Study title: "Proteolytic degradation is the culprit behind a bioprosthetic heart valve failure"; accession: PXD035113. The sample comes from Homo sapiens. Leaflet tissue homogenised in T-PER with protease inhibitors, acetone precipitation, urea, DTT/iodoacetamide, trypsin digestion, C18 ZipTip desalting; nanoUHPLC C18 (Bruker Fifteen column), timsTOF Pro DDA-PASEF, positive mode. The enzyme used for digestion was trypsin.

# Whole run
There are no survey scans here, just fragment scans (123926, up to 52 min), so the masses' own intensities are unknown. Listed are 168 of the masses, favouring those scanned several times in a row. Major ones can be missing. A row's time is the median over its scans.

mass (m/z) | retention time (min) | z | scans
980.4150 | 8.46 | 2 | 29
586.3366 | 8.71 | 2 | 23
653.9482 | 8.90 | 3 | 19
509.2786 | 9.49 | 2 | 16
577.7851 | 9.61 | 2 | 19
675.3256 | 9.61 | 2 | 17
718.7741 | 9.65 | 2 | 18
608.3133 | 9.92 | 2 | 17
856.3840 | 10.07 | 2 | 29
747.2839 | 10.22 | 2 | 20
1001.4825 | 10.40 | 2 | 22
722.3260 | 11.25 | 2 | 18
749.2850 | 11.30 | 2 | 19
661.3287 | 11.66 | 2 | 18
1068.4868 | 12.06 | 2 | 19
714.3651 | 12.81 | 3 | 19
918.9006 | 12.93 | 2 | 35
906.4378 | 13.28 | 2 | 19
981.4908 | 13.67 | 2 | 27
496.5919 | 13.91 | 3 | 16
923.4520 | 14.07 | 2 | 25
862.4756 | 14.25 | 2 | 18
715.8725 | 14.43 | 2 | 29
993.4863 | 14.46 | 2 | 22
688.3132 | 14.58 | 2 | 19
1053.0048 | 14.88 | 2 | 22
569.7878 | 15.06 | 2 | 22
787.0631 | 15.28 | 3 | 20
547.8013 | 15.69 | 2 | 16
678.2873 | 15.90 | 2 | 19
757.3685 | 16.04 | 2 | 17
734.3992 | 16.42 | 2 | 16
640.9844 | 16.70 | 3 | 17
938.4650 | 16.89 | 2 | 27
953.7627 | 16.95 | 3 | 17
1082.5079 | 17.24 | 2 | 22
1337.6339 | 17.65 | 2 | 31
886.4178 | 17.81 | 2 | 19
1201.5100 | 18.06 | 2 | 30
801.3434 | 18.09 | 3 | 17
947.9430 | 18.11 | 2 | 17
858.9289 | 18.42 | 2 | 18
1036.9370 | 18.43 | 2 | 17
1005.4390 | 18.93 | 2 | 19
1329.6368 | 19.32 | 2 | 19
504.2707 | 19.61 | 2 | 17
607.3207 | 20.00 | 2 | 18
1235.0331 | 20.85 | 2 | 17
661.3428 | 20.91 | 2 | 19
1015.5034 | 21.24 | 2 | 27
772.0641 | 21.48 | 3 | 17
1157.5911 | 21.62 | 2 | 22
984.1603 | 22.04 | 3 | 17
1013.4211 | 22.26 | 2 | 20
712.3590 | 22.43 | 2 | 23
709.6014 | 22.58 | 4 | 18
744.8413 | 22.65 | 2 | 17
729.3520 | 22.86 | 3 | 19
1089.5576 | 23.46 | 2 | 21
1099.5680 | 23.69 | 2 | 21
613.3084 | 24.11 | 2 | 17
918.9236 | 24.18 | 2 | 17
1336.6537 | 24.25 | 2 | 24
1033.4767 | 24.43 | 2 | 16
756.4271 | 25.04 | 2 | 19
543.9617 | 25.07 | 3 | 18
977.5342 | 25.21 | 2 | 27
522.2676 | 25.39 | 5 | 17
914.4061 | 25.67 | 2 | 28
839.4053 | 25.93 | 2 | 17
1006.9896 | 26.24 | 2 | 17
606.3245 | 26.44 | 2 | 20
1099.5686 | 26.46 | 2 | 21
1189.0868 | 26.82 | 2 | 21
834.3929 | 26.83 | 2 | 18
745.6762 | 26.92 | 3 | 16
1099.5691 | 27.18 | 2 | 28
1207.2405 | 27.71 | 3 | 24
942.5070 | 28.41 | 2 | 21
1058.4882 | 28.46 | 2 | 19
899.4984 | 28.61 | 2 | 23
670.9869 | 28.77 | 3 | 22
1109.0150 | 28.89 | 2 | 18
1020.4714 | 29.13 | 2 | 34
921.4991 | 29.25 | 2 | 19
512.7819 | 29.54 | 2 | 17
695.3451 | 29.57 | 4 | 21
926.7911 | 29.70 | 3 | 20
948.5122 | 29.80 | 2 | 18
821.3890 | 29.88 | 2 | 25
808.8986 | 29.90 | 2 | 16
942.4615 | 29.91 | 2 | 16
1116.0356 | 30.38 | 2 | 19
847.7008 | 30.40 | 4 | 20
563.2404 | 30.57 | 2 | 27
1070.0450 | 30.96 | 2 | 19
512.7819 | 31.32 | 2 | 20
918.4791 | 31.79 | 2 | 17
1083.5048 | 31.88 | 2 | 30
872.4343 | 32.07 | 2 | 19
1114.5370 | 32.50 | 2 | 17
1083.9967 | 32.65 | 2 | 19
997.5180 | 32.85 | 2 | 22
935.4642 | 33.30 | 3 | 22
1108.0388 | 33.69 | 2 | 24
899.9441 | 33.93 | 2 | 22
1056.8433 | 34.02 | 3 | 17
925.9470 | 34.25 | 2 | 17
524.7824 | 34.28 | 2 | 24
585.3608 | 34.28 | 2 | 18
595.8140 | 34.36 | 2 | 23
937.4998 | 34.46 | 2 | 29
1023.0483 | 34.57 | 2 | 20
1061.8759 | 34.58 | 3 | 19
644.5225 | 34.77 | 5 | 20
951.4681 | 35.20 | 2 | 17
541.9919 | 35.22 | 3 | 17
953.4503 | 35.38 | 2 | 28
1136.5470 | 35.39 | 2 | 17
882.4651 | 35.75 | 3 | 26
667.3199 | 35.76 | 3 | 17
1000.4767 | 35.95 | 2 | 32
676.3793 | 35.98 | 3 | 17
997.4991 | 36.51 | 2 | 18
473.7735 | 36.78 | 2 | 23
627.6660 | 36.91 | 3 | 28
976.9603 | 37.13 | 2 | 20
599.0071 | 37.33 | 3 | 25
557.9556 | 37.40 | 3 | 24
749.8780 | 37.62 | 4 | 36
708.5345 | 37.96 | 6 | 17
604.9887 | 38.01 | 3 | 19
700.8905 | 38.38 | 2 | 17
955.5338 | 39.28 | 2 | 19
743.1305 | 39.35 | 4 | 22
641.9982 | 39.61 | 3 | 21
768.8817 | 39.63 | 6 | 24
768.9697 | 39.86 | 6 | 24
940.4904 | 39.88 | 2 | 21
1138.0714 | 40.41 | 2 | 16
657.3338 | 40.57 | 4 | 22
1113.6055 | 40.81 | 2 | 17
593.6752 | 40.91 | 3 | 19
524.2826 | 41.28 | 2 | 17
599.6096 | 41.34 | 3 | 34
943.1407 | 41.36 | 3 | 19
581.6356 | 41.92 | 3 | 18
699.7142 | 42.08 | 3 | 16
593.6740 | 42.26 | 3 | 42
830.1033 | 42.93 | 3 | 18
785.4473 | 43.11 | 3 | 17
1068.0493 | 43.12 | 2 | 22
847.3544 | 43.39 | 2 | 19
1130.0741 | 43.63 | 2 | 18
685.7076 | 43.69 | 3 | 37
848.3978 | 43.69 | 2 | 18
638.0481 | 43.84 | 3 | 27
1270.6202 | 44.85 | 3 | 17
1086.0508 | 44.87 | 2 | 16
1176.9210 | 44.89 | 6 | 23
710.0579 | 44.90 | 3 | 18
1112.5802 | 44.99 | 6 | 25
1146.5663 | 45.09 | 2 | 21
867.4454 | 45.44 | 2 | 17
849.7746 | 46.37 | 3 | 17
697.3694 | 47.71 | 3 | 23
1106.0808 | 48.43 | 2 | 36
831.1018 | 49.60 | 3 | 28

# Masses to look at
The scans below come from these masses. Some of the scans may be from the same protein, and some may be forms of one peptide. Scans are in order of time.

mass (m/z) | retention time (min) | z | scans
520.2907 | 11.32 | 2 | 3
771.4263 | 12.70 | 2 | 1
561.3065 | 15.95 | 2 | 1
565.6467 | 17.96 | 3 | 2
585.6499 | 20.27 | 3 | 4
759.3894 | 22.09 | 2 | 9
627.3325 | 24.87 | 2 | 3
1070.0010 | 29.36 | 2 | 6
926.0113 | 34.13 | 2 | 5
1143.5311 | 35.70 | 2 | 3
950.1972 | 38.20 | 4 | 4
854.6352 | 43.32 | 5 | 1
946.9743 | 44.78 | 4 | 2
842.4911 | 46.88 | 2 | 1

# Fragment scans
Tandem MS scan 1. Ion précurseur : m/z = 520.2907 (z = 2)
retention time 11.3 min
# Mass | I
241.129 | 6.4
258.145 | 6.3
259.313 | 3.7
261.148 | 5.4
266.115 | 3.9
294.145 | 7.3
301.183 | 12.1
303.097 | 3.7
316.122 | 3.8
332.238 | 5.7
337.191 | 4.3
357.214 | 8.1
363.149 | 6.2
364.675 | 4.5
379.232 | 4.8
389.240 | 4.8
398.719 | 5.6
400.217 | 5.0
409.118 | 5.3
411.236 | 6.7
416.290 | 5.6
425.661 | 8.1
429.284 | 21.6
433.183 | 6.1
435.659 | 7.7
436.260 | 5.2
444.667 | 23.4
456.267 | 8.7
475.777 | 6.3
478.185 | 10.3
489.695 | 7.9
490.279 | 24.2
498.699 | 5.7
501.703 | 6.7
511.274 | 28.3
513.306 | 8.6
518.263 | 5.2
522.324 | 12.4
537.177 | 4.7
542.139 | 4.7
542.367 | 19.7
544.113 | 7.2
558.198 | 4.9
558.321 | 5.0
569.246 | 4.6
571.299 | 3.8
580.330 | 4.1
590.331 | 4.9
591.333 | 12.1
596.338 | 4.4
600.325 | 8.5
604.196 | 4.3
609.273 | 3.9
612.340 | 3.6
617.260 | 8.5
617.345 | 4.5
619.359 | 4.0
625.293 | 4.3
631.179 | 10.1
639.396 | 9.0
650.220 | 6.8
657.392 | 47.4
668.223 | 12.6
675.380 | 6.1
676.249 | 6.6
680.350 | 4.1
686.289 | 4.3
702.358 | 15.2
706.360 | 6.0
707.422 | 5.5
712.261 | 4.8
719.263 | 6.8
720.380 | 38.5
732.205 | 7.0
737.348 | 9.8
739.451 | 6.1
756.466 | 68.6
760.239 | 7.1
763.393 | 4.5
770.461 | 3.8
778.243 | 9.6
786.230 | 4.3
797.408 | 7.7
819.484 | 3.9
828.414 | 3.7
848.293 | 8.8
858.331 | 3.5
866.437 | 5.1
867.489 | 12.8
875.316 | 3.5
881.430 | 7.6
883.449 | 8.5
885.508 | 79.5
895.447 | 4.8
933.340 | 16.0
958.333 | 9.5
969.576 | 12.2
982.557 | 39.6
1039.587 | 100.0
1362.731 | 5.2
Suggested sequence: GPEVDIKGPK
Confidence: 50%
Next best: GPEVDLKGPK, 50%
Leucine and isoleucine cannot be told apart here.
From: Neuroblast differentiation-associated protein AHNAK (AHNAK, Q09666)
Matched peaks (first sequence):
ion	m/z
b3-H2O	266.12
y3	301.18
int(DIK)	357.21
b8 2+	398.72
y4	429.28
y5	542.37
y6	657.39
y7	756.47
y8-H2O	867.49
y8	885.51
y9	982.56
parent	1039.59

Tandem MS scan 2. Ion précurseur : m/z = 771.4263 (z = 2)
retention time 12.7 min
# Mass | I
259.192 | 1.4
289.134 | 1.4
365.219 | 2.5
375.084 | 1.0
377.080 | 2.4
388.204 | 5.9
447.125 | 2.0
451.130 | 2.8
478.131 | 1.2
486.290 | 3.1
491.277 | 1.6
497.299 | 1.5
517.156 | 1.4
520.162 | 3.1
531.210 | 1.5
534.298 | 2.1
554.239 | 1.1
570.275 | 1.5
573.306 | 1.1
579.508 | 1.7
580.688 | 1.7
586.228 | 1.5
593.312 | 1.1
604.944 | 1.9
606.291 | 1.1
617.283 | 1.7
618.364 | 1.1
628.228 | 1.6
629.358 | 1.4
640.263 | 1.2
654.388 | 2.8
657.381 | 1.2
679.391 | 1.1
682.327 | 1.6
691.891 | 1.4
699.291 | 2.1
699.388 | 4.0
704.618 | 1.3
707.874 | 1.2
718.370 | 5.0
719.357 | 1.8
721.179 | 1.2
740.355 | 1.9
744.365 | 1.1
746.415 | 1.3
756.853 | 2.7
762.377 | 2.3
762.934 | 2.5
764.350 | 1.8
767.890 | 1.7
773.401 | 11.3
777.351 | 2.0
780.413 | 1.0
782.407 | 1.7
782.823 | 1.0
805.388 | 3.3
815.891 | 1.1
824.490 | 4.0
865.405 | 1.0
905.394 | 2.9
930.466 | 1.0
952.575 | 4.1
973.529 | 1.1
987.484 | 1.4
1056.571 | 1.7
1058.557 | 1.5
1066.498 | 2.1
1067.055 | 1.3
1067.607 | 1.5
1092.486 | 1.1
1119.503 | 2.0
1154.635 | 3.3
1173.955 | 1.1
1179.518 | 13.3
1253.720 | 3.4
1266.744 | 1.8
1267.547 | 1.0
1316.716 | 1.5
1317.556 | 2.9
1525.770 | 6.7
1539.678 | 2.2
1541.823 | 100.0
Suggested sequence: C(+57.02)KVSN(+0.98)KGLPAPIEK
Confidence: 55%
Next best: something else, 45%
From: Immunoglobulin heavy constant gamma 2 (IGHG2, P01859), if the peptide is right
Matched peaks:
ion	m/z
b2	289.13
b3	388.20
y4	486.29
y10 2+	534.30
y12-H2O 2+	618.36
y6	654.39
y8	824.49
y9	952.58
b10	1056.57
y10	1067.61
y11	1154.64
y12	1253.72

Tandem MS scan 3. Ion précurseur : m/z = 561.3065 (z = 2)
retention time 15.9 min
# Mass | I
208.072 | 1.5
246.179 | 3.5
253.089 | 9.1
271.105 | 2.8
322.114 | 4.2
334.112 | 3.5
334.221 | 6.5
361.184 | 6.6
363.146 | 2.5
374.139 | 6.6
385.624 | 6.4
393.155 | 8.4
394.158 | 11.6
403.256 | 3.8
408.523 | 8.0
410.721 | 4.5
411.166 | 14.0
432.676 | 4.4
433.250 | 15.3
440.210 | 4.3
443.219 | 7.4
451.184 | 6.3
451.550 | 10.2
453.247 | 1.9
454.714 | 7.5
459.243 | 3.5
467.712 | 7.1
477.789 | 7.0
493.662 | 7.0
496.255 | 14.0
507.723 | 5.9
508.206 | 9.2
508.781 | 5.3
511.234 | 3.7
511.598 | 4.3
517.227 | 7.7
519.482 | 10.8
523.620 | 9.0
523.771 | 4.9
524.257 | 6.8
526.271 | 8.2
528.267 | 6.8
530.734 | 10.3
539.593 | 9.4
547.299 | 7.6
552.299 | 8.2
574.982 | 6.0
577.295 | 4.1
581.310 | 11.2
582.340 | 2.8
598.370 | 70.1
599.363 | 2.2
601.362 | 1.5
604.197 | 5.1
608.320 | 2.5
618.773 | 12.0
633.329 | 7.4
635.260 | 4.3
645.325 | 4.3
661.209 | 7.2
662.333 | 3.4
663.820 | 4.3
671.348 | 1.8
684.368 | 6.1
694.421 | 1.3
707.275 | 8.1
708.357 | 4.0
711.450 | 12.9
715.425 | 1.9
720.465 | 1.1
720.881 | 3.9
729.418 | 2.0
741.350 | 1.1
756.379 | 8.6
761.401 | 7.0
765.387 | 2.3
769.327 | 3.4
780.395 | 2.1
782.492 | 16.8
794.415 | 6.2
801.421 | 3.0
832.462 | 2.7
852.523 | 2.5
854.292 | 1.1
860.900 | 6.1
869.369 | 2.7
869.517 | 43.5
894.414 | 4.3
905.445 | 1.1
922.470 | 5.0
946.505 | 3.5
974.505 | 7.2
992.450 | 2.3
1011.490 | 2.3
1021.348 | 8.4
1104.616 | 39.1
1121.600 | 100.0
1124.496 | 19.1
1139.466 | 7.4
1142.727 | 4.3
Suggested sequence: DHSAIPVINR
Confidence: 90%
Next best: none found
From: Aminopeptidase N (ANPEP, P15144)
Matched peaks:
ion	m/z
b2	253.09
b3-H2O	322.11
b4-H2O	393.16
b4	411.17
parent-H2O 2+	552.30
y5	598.37
y6-NH3	694.42
y6	711.45
y7	782.49
y8	869.52

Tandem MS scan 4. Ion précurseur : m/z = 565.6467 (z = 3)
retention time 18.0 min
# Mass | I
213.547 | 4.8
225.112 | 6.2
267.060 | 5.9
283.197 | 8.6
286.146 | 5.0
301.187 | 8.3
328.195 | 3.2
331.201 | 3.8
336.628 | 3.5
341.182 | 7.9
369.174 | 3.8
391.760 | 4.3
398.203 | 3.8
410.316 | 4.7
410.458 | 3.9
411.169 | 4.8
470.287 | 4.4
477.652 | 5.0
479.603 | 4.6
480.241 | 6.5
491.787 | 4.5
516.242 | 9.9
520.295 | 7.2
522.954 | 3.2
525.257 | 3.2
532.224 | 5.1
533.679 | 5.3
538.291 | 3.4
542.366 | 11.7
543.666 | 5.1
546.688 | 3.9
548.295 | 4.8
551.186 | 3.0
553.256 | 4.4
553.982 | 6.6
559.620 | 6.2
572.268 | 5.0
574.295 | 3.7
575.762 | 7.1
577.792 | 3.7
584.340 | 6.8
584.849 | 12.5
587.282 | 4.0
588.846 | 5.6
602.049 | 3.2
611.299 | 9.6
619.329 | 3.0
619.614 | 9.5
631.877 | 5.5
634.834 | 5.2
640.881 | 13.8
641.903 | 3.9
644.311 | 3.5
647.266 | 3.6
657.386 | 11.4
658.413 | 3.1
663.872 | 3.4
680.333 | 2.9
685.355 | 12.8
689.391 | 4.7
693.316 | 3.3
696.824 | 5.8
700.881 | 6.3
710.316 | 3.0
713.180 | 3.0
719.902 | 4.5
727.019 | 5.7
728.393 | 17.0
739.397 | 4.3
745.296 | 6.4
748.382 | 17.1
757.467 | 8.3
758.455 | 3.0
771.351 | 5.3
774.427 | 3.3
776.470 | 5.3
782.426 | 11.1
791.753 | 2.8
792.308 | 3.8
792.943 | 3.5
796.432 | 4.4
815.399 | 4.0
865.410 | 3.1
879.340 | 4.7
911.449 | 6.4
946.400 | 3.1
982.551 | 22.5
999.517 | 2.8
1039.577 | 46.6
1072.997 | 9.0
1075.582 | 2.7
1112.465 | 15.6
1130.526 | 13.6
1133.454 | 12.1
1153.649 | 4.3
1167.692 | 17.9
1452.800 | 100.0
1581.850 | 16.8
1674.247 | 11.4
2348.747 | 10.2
Suggested sequence: LEGDLKGPEVDIKGPK
Confidence: 99%
Next best: none found
From: Neuroblast differentiation-associated protein AHNAK (AHNAK, Q09666)
Matched peaks:
ion	m/z
y3	301.19
y9 2+	491.79
y10 2+	520.30
y5	542.37
y11 2+	584.34
y12-H2O 2+	631.88
y12 2+	640.88
y6	657.39
y13-H2O 2+	689.39
y15-H2O 2+	782.43
y9	982.55
y10	1039.58
y11	1167.69
y14	1452.80
y15	1581.85

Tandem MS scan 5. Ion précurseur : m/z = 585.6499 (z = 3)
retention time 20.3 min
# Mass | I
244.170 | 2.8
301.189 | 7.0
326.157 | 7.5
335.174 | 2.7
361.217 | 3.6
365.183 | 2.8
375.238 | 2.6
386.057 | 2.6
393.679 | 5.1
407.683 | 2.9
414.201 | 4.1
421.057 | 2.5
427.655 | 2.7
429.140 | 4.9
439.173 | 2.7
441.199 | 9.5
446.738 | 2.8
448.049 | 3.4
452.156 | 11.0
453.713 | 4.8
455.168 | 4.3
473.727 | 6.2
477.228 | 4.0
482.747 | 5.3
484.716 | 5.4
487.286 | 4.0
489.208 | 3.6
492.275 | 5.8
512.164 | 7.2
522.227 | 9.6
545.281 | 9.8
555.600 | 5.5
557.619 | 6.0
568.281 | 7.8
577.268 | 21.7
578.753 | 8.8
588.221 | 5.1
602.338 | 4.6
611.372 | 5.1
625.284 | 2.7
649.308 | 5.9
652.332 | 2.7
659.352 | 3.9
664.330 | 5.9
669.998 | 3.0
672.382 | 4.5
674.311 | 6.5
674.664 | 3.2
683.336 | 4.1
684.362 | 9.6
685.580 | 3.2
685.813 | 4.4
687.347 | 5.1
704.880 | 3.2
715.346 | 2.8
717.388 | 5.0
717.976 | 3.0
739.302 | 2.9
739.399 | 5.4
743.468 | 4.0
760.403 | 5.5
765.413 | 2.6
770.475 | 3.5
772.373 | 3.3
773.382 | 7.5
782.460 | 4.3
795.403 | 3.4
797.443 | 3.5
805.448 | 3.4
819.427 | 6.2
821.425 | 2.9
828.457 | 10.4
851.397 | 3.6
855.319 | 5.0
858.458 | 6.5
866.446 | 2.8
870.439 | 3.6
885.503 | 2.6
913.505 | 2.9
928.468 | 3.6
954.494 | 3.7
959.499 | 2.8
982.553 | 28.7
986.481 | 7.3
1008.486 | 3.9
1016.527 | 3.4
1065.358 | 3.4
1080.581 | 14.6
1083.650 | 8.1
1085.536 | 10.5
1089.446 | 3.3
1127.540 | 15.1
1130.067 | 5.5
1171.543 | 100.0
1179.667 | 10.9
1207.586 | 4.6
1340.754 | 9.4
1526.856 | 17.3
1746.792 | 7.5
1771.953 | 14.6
Suggested sequence: VEGEMKVPDVEIKGPK
Confidence: 90%
Next best: none found
From: Neuroblast differentiation-associated protein AHNAK (AHNAK, Q09666)
Matched peaks:
ion	m/z
y2	244.17
y3	301.19
b9-NH3 2+	484.72
b6	674.31
y7	770.48
b7	773.38
y15-H2O 2+	819.43
b8	870.44
y8	885.50
y9	982.55
y12	1340.75

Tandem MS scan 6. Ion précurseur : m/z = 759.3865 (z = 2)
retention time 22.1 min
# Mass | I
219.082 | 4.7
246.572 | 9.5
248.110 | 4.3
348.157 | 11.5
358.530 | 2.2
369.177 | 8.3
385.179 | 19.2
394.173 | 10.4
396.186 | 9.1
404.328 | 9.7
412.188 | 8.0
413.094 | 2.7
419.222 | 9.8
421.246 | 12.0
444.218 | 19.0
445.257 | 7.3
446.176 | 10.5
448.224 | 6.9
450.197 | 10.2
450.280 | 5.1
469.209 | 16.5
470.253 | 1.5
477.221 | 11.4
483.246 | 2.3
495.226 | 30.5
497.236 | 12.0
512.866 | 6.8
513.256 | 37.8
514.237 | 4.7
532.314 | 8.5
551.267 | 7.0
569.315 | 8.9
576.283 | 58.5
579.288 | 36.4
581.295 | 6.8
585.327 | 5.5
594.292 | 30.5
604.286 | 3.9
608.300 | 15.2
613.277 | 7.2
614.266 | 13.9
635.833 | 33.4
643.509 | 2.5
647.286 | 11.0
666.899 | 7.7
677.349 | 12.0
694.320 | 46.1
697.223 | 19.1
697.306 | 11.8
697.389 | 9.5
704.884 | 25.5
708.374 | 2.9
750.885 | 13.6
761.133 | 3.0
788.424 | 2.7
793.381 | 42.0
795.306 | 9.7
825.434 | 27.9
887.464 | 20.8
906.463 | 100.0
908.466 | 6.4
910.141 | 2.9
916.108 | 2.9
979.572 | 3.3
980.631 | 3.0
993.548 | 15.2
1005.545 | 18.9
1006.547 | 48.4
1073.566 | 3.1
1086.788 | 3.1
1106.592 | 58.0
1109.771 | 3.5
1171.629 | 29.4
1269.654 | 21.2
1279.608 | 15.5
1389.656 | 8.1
Suggested sequence: FTYTVLVDGC(+57.02)SKK
Confidence: 99%
Next best: none found
From: Collagen alpha-2(I) chain (COL1A2, P08123)
Matched peaks:
ion	m/z
b3-H2O	394.17
b3	412.19
b4-H2O	495.23
y5	579.29
b5-H2O	594.29
y12-NH3 2+	677.35
y6	694.32
parent-NH3 2+	750.89
y7	793.38
y8	906.46
y9	1005.55
y10	1106.59
y11	1269.65

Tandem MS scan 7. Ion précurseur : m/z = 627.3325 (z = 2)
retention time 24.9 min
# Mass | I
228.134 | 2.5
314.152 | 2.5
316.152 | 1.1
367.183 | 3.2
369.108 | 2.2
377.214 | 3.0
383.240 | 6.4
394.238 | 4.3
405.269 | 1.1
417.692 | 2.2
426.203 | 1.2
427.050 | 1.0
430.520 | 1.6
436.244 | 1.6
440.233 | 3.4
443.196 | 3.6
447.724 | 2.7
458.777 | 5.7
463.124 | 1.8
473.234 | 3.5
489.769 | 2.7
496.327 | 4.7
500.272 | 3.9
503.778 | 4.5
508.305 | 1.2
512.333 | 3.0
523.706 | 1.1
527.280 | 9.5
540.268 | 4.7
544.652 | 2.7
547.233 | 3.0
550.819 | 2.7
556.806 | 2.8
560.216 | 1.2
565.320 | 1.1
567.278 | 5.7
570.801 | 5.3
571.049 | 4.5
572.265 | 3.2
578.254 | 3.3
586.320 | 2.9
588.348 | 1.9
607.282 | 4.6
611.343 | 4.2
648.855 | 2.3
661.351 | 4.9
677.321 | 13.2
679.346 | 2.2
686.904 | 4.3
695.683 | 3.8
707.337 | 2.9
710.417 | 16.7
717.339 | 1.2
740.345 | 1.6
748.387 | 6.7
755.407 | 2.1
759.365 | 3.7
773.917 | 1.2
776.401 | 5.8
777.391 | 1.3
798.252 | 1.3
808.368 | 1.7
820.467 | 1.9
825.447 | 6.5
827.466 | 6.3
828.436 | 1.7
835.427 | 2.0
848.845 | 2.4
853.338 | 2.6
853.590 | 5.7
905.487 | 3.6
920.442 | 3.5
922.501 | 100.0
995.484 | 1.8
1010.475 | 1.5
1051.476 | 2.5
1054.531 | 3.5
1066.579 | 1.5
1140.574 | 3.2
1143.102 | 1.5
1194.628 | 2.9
Suggested sequence: ISMPDVDLHVK
Confidence: 99%
Next best: none found
From: Neuroblast differentiation-associated protein AHNAK (AHNAK, Q09666)
Matched peaks:
ion	m/z
b3-H2O	314.15
y3	383.24
int(MPDV)	443.20
y4	496.33
y9 2+	527.28
int(PDVDL)	540.27
y5	611.34
y6	710.42
y7	825.45
y8-NH3	905.49
y8	922.50
y10	1140.57

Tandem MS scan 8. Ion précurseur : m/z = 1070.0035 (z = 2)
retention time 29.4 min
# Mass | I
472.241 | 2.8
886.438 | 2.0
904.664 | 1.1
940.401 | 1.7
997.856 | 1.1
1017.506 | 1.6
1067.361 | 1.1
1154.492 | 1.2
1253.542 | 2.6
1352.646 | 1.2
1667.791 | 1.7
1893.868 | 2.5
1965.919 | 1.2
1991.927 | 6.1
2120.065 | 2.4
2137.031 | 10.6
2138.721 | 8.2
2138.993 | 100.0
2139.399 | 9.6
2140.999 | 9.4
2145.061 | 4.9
Suggested sequence: TPEVTC(+57.02)VVVDVSHEDPEVQ
Confidence: 90%
Next best: none found
From: Immunoglobulin heavy constant gamma 2 (IGHG2, P01859) (or a close relative)
Matched peaks:
ion	m/z
y4	472.24
b8	886.44
y8	940.40
y10	1154.49
y11	1253.54
y12	1352.65
b15	1667.79
b17	1893.87
parent	2138.99

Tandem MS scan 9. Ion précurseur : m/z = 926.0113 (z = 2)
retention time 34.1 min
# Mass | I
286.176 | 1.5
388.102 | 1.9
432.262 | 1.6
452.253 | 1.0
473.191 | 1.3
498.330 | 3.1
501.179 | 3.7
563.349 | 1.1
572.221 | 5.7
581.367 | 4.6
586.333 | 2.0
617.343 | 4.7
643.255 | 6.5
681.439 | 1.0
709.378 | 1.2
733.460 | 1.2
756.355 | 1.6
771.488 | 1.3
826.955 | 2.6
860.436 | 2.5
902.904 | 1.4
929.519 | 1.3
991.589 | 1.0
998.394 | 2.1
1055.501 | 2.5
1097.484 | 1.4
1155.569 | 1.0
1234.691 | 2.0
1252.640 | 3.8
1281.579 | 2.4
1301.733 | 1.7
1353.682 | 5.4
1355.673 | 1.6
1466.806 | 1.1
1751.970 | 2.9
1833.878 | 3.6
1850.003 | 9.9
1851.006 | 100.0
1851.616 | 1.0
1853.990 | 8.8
Suggested sequence: VVSVLTVVH(+57.02)QDWLNGK
Confidence: 40%
Next best: something else, 60%
From: Immunoglobulin heavy constant gamma 2 (IGHG2, P01859), if the peptide is right
Matched peaks:
ion	m/z
b3	286.18
b5	498.33
b6-H2O	581.37
y5	617.34
y14 2+	826.96
y7	860.44
b9	991.59
b11	1234.69
y10	1252.64
y11	1353.68
y15	1751.97

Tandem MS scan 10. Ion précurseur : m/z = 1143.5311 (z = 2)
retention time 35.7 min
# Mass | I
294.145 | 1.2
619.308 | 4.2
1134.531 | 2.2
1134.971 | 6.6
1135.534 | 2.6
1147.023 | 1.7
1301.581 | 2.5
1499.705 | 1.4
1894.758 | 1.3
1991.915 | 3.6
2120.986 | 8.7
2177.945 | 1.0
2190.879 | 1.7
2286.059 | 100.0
Suggested sequence: TPEVTC(+57.02)VVVDVSHEDPEVQF
Confidence: 90%
Next best: none found
From: Immunoglobulin heavy constant gamma 2 (IGHG2, P01859) (or a close relative)
Matched peaks:
ion	m/z
y2	294.15
y5	619.31
parent-H2O 2+	1134.53
y11	1301.58
y13	1499.71
b19	2120.99
parent	2286.06

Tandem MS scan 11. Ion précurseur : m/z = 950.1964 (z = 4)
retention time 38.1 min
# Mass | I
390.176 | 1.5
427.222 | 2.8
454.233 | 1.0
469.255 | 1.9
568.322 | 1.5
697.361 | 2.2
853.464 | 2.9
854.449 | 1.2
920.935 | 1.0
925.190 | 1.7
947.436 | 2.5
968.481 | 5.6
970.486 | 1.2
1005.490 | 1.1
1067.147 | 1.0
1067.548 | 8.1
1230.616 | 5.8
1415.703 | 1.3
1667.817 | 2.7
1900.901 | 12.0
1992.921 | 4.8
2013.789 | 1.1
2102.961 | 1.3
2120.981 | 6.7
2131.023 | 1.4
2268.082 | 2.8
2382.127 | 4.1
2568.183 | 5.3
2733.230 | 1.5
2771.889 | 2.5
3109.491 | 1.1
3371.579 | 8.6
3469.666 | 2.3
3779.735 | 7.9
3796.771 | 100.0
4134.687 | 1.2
Suggested sequence: TPEVTC(+57.02)VVVDVSHEDPEVQFNWYVDGVEVHNAK
Confidence: 90%
Next best: none found
From: Immunoglobulin heavy constant gamma 2 (IGHG2, P01859)
Matched peaks:
ion	m/z
int(QFN)	390.18
b4	427.22
int(PEVQ)	454.23
y4	469.26
y5	568.32
y6	697.36
y8	853.46
b17 2+	947.44
y9	968.48
y10	1067.55
y11	1230.62
b18	1992.92
b19-H2O	2102.96
b19	2120.98
y18	2131.02
b20	2268.08
b21	2382.13
b22	2568.18
y29	3371.58

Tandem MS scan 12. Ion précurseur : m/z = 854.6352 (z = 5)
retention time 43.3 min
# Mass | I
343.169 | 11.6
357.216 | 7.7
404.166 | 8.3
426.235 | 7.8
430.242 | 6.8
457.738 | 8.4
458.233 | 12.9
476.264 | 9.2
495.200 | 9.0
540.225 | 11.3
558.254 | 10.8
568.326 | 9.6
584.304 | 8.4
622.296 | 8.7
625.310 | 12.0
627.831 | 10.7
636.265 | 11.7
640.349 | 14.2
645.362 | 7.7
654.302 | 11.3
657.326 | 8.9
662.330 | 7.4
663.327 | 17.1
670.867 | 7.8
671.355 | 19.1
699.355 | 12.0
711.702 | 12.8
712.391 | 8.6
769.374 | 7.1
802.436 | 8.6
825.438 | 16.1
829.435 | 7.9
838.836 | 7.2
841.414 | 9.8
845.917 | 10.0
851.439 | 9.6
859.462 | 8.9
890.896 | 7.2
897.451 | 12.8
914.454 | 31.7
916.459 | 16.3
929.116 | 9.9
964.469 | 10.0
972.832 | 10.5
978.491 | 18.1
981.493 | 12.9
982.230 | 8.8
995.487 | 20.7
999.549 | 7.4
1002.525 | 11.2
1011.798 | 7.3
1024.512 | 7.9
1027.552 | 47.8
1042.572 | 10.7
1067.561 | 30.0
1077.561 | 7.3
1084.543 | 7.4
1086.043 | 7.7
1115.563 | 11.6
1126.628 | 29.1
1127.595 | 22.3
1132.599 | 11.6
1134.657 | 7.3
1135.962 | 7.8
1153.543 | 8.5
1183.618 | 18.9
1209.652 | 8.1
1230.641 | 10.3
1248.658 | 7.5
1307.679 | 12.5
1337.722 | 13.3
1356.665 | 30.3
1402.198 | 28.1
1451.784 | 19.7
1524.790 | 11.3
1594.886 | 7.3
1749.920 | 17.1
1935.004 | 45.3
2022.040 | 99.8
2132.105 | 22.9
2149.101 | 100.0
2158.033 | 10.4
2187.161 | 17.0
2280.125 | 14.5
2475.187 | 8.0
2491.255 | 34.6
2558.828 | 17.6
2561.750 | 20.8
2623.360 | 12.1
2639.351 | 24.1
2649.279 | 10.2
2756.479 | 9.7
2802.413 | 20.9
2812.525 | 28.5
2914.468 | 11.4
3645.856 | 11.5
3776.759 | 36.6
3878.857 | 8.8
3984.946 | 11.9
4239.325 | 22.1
Suggested sequence: TGVVKEGDQIVGATIYFDNLQSGEVTQLLN(-17.03)TM(+15.99)GHHTVGLK
Confidence: 10%
Next best: TGVVKEGDQIVGATIYFDNLQ(-17.03)SGEVTQLLNTM(+15.99)GHHTVGLK, 5%; TGVVKEGDQIVGATIYFDNLQSGEVTQ(-17.03)LLNTM(+15.99)GHHTVGLK, 5%; TGVVKEGDQIVGATIYFDN(-17.03)LQSGEVTQLLNTM(+15.99)GHHTVGLK, 5%; something else, 75%
Same sequence; the site is what is uncertain.
From: Neuroblast differentiation-associated protein AHNAK (AHNAK, Q09666), if the peptide is right
Matched peaks (first sequence):
ion	m/z
b4	357.22
b9 2+	457.74
b13 2+	627.83
b8-NH3	769.37
b9-NH3	897.45
b9	914.45
y9-NH3	978.49
b19-H2O 2+	995.49
y19-NH3 2+	1002.53
b10	1027.55
b11	1126.63
b12	1183.62
b14-H2O	1337.72
b15-NH3	1451.78
y20-NH3	2132.11
y20	2149.10
y23	2491.26
y26	2914.47

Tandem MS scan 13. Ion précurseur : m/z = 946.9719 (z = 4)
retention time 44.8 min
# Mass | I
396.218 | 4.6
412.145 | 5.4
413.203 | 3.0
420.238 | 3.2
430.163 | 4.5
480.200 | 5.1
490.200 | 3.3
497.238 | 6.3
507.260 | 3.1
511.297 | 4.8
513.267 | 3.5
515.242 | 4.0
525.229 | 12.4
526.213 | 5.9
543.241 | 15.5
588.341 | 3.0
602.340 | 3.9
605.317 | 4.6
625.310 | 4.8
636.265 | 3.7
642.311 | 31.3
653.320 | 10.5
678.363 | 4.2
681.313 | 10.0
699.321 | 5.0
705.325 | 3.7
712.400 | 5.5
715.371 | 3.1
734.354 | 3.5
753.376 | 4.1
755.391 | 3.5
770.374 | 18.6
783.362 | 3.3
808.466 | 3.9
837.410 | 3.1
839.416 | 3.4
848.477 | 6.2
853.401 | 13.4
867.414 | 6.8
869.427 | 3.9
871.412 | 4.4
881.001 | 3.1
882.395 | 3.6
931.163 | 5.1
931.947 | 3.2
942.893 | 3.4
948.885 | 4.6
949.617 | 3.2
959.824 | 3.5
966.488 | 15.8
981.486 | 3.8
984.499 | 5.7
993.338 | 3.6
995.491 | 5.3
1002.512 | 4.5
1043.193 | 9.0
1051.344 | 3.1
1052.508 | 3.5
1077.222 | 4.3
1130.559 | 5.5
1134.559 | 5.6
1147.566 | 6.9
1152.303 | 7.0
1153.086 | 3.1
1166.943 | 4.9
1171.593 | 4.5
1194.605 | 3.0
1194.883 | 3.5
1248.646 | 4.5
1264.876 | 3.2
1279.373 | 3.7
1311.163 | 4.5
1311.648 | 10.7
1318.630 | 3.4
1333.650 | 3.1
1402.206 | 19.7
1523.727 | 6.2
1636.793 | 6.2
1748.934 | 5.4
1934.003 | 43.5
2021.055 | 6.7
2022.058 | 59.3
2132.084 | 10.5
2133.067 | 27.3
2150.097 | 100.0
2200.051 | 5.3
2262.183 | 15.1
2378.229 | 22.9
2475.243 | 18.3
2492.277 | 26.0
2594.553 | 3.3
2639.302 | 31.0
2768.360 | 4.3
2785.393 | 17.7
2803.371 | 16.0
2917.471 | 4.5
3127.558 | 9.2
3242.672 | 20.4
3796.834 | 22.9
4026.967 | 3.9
Suggested sequence: none found

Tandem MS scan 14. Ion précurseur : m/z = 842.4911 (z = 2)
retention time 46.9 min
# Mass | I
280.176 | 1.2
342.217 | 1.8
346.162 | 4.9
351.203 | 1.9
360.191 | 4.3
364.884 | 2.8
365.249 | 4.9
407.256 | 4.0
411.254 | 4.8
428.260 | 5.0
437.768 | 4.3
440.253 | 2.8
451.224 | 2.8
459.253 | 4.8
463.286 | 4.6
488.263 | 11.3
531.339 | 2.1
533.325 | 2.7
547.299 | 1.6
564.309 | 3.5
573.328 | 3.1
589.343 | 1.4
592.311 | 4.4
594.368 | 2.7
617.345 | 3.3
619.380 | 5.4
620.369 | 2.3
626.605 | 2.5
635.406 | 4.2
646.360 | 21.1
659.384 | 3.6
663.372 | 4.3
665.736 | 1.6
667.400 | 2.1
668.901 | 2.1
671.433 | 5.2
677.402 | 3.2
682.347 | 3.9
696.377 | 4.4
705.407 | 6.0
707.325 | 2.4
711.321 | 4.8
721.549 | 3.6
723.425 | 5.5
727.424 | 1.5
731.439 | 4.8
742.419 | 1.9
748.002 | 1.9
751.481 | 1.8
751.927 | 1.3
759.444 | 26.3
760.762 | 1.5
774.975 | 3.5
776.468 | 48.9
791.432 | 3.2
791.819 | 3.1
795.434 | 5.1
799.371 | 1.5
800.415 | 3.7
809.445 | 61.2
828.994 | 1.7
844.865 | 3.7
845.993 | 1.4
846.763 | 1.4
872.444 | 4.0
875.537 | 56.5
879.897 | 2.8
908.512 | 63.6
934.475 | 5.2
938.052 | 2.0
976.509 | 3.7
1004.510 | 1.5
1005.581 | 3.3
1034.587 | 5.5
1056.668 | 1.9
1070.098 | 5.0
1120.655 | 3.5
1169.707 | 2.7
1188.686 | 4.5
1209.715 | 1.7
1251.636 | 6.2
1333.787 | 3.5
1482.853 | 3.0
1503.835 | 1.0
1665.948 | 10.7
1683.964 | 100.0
Suggested sequence: HALSIWLSVIVFGNK
Confidence: 60%
Next best: something else, 40%
From: Solute carrier family 35 member E2B (SLC35E2B, P0CK96), if the peptide is right
Matched peaks:
ion	m/z
y5	564.31
y10-NH3 2+	573.33
y6	677.40
y7-NH3	759.44
y7	776.47
b8	908.51
b10	1120.66
parent	1683.96

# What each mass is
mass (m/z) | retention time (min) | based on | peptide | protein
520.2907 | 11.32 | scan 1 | GPEVDIKGPK (I or L uncertain) | AHNAK
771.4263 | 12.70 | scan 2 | C(+57.02)KVSN(+0.98)KGLPAPIEK (uncertain) | IGHG2, if the peptide is right
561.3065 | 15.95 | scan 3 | DHSAIPVINR | ANPEP
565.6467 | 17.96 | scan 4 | LEGDLKGPEVDIKGPK | AHNAK
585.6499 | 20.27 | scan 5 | VEGEMKVPDVEIKGPK | AHNAK
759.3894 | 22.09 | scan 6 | FTYTVLVDGC(+57.02)SKK | COL1A2
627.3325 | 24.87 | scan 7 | ISMPDVDLHVK | AHNAK
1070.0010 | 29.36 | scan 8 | TPEVTC(+57.02)VVVDVSHEDPEVQ | IGHG2 (or a close relative)
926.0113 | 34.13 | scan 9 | VVSVLTVVH(+57.02)QDWLNGK (only a guess) | IGHG2, if the peptide is right
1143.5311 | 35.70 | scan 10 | TPEVTC(+57.02)VVVDVSHEDPEVQF | IGHG2 (or a close relative)
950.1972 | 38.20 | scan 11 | TPEVTC(+57.02)VVVDVSHEDPEVQFNWYVDGVEVHNAK | IGHG2
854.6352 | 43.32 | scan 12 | TGVVKEGDQIVGATIYFDNLQSGEVTQLLN(-17.03)TM(+15.99)GHHTVGLK (only a guess) | AHNAK, if the peptide is right
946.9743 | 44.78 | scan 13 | unknown | -
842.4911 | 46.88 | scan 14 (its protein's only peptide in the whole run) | HALSIWLSVIVFGNK (uncertain) | SLC35E2B, if the peptide is right (rests on one peptide)

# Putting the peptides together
- Scans 1, 4, 5 and 7: 4 peptides of Neuroblast differentiation-associated protein AHNAK (AHNAK, Q09666). These scans cover residues 697-707, 1220-1235, 2610-2619 and 3568-3583 of its 5890 residues. Scan 12 may belong here too.
- Scans 8, 10 and 11: 3 peptides of Immunoglobulin heavy constant gamma 2 (IGHG2, P01859). These scans cover residues 135-167 of its 395 residues. 2 of the peptides could also come from a close relative. Scans 2 and 9 may belong here too.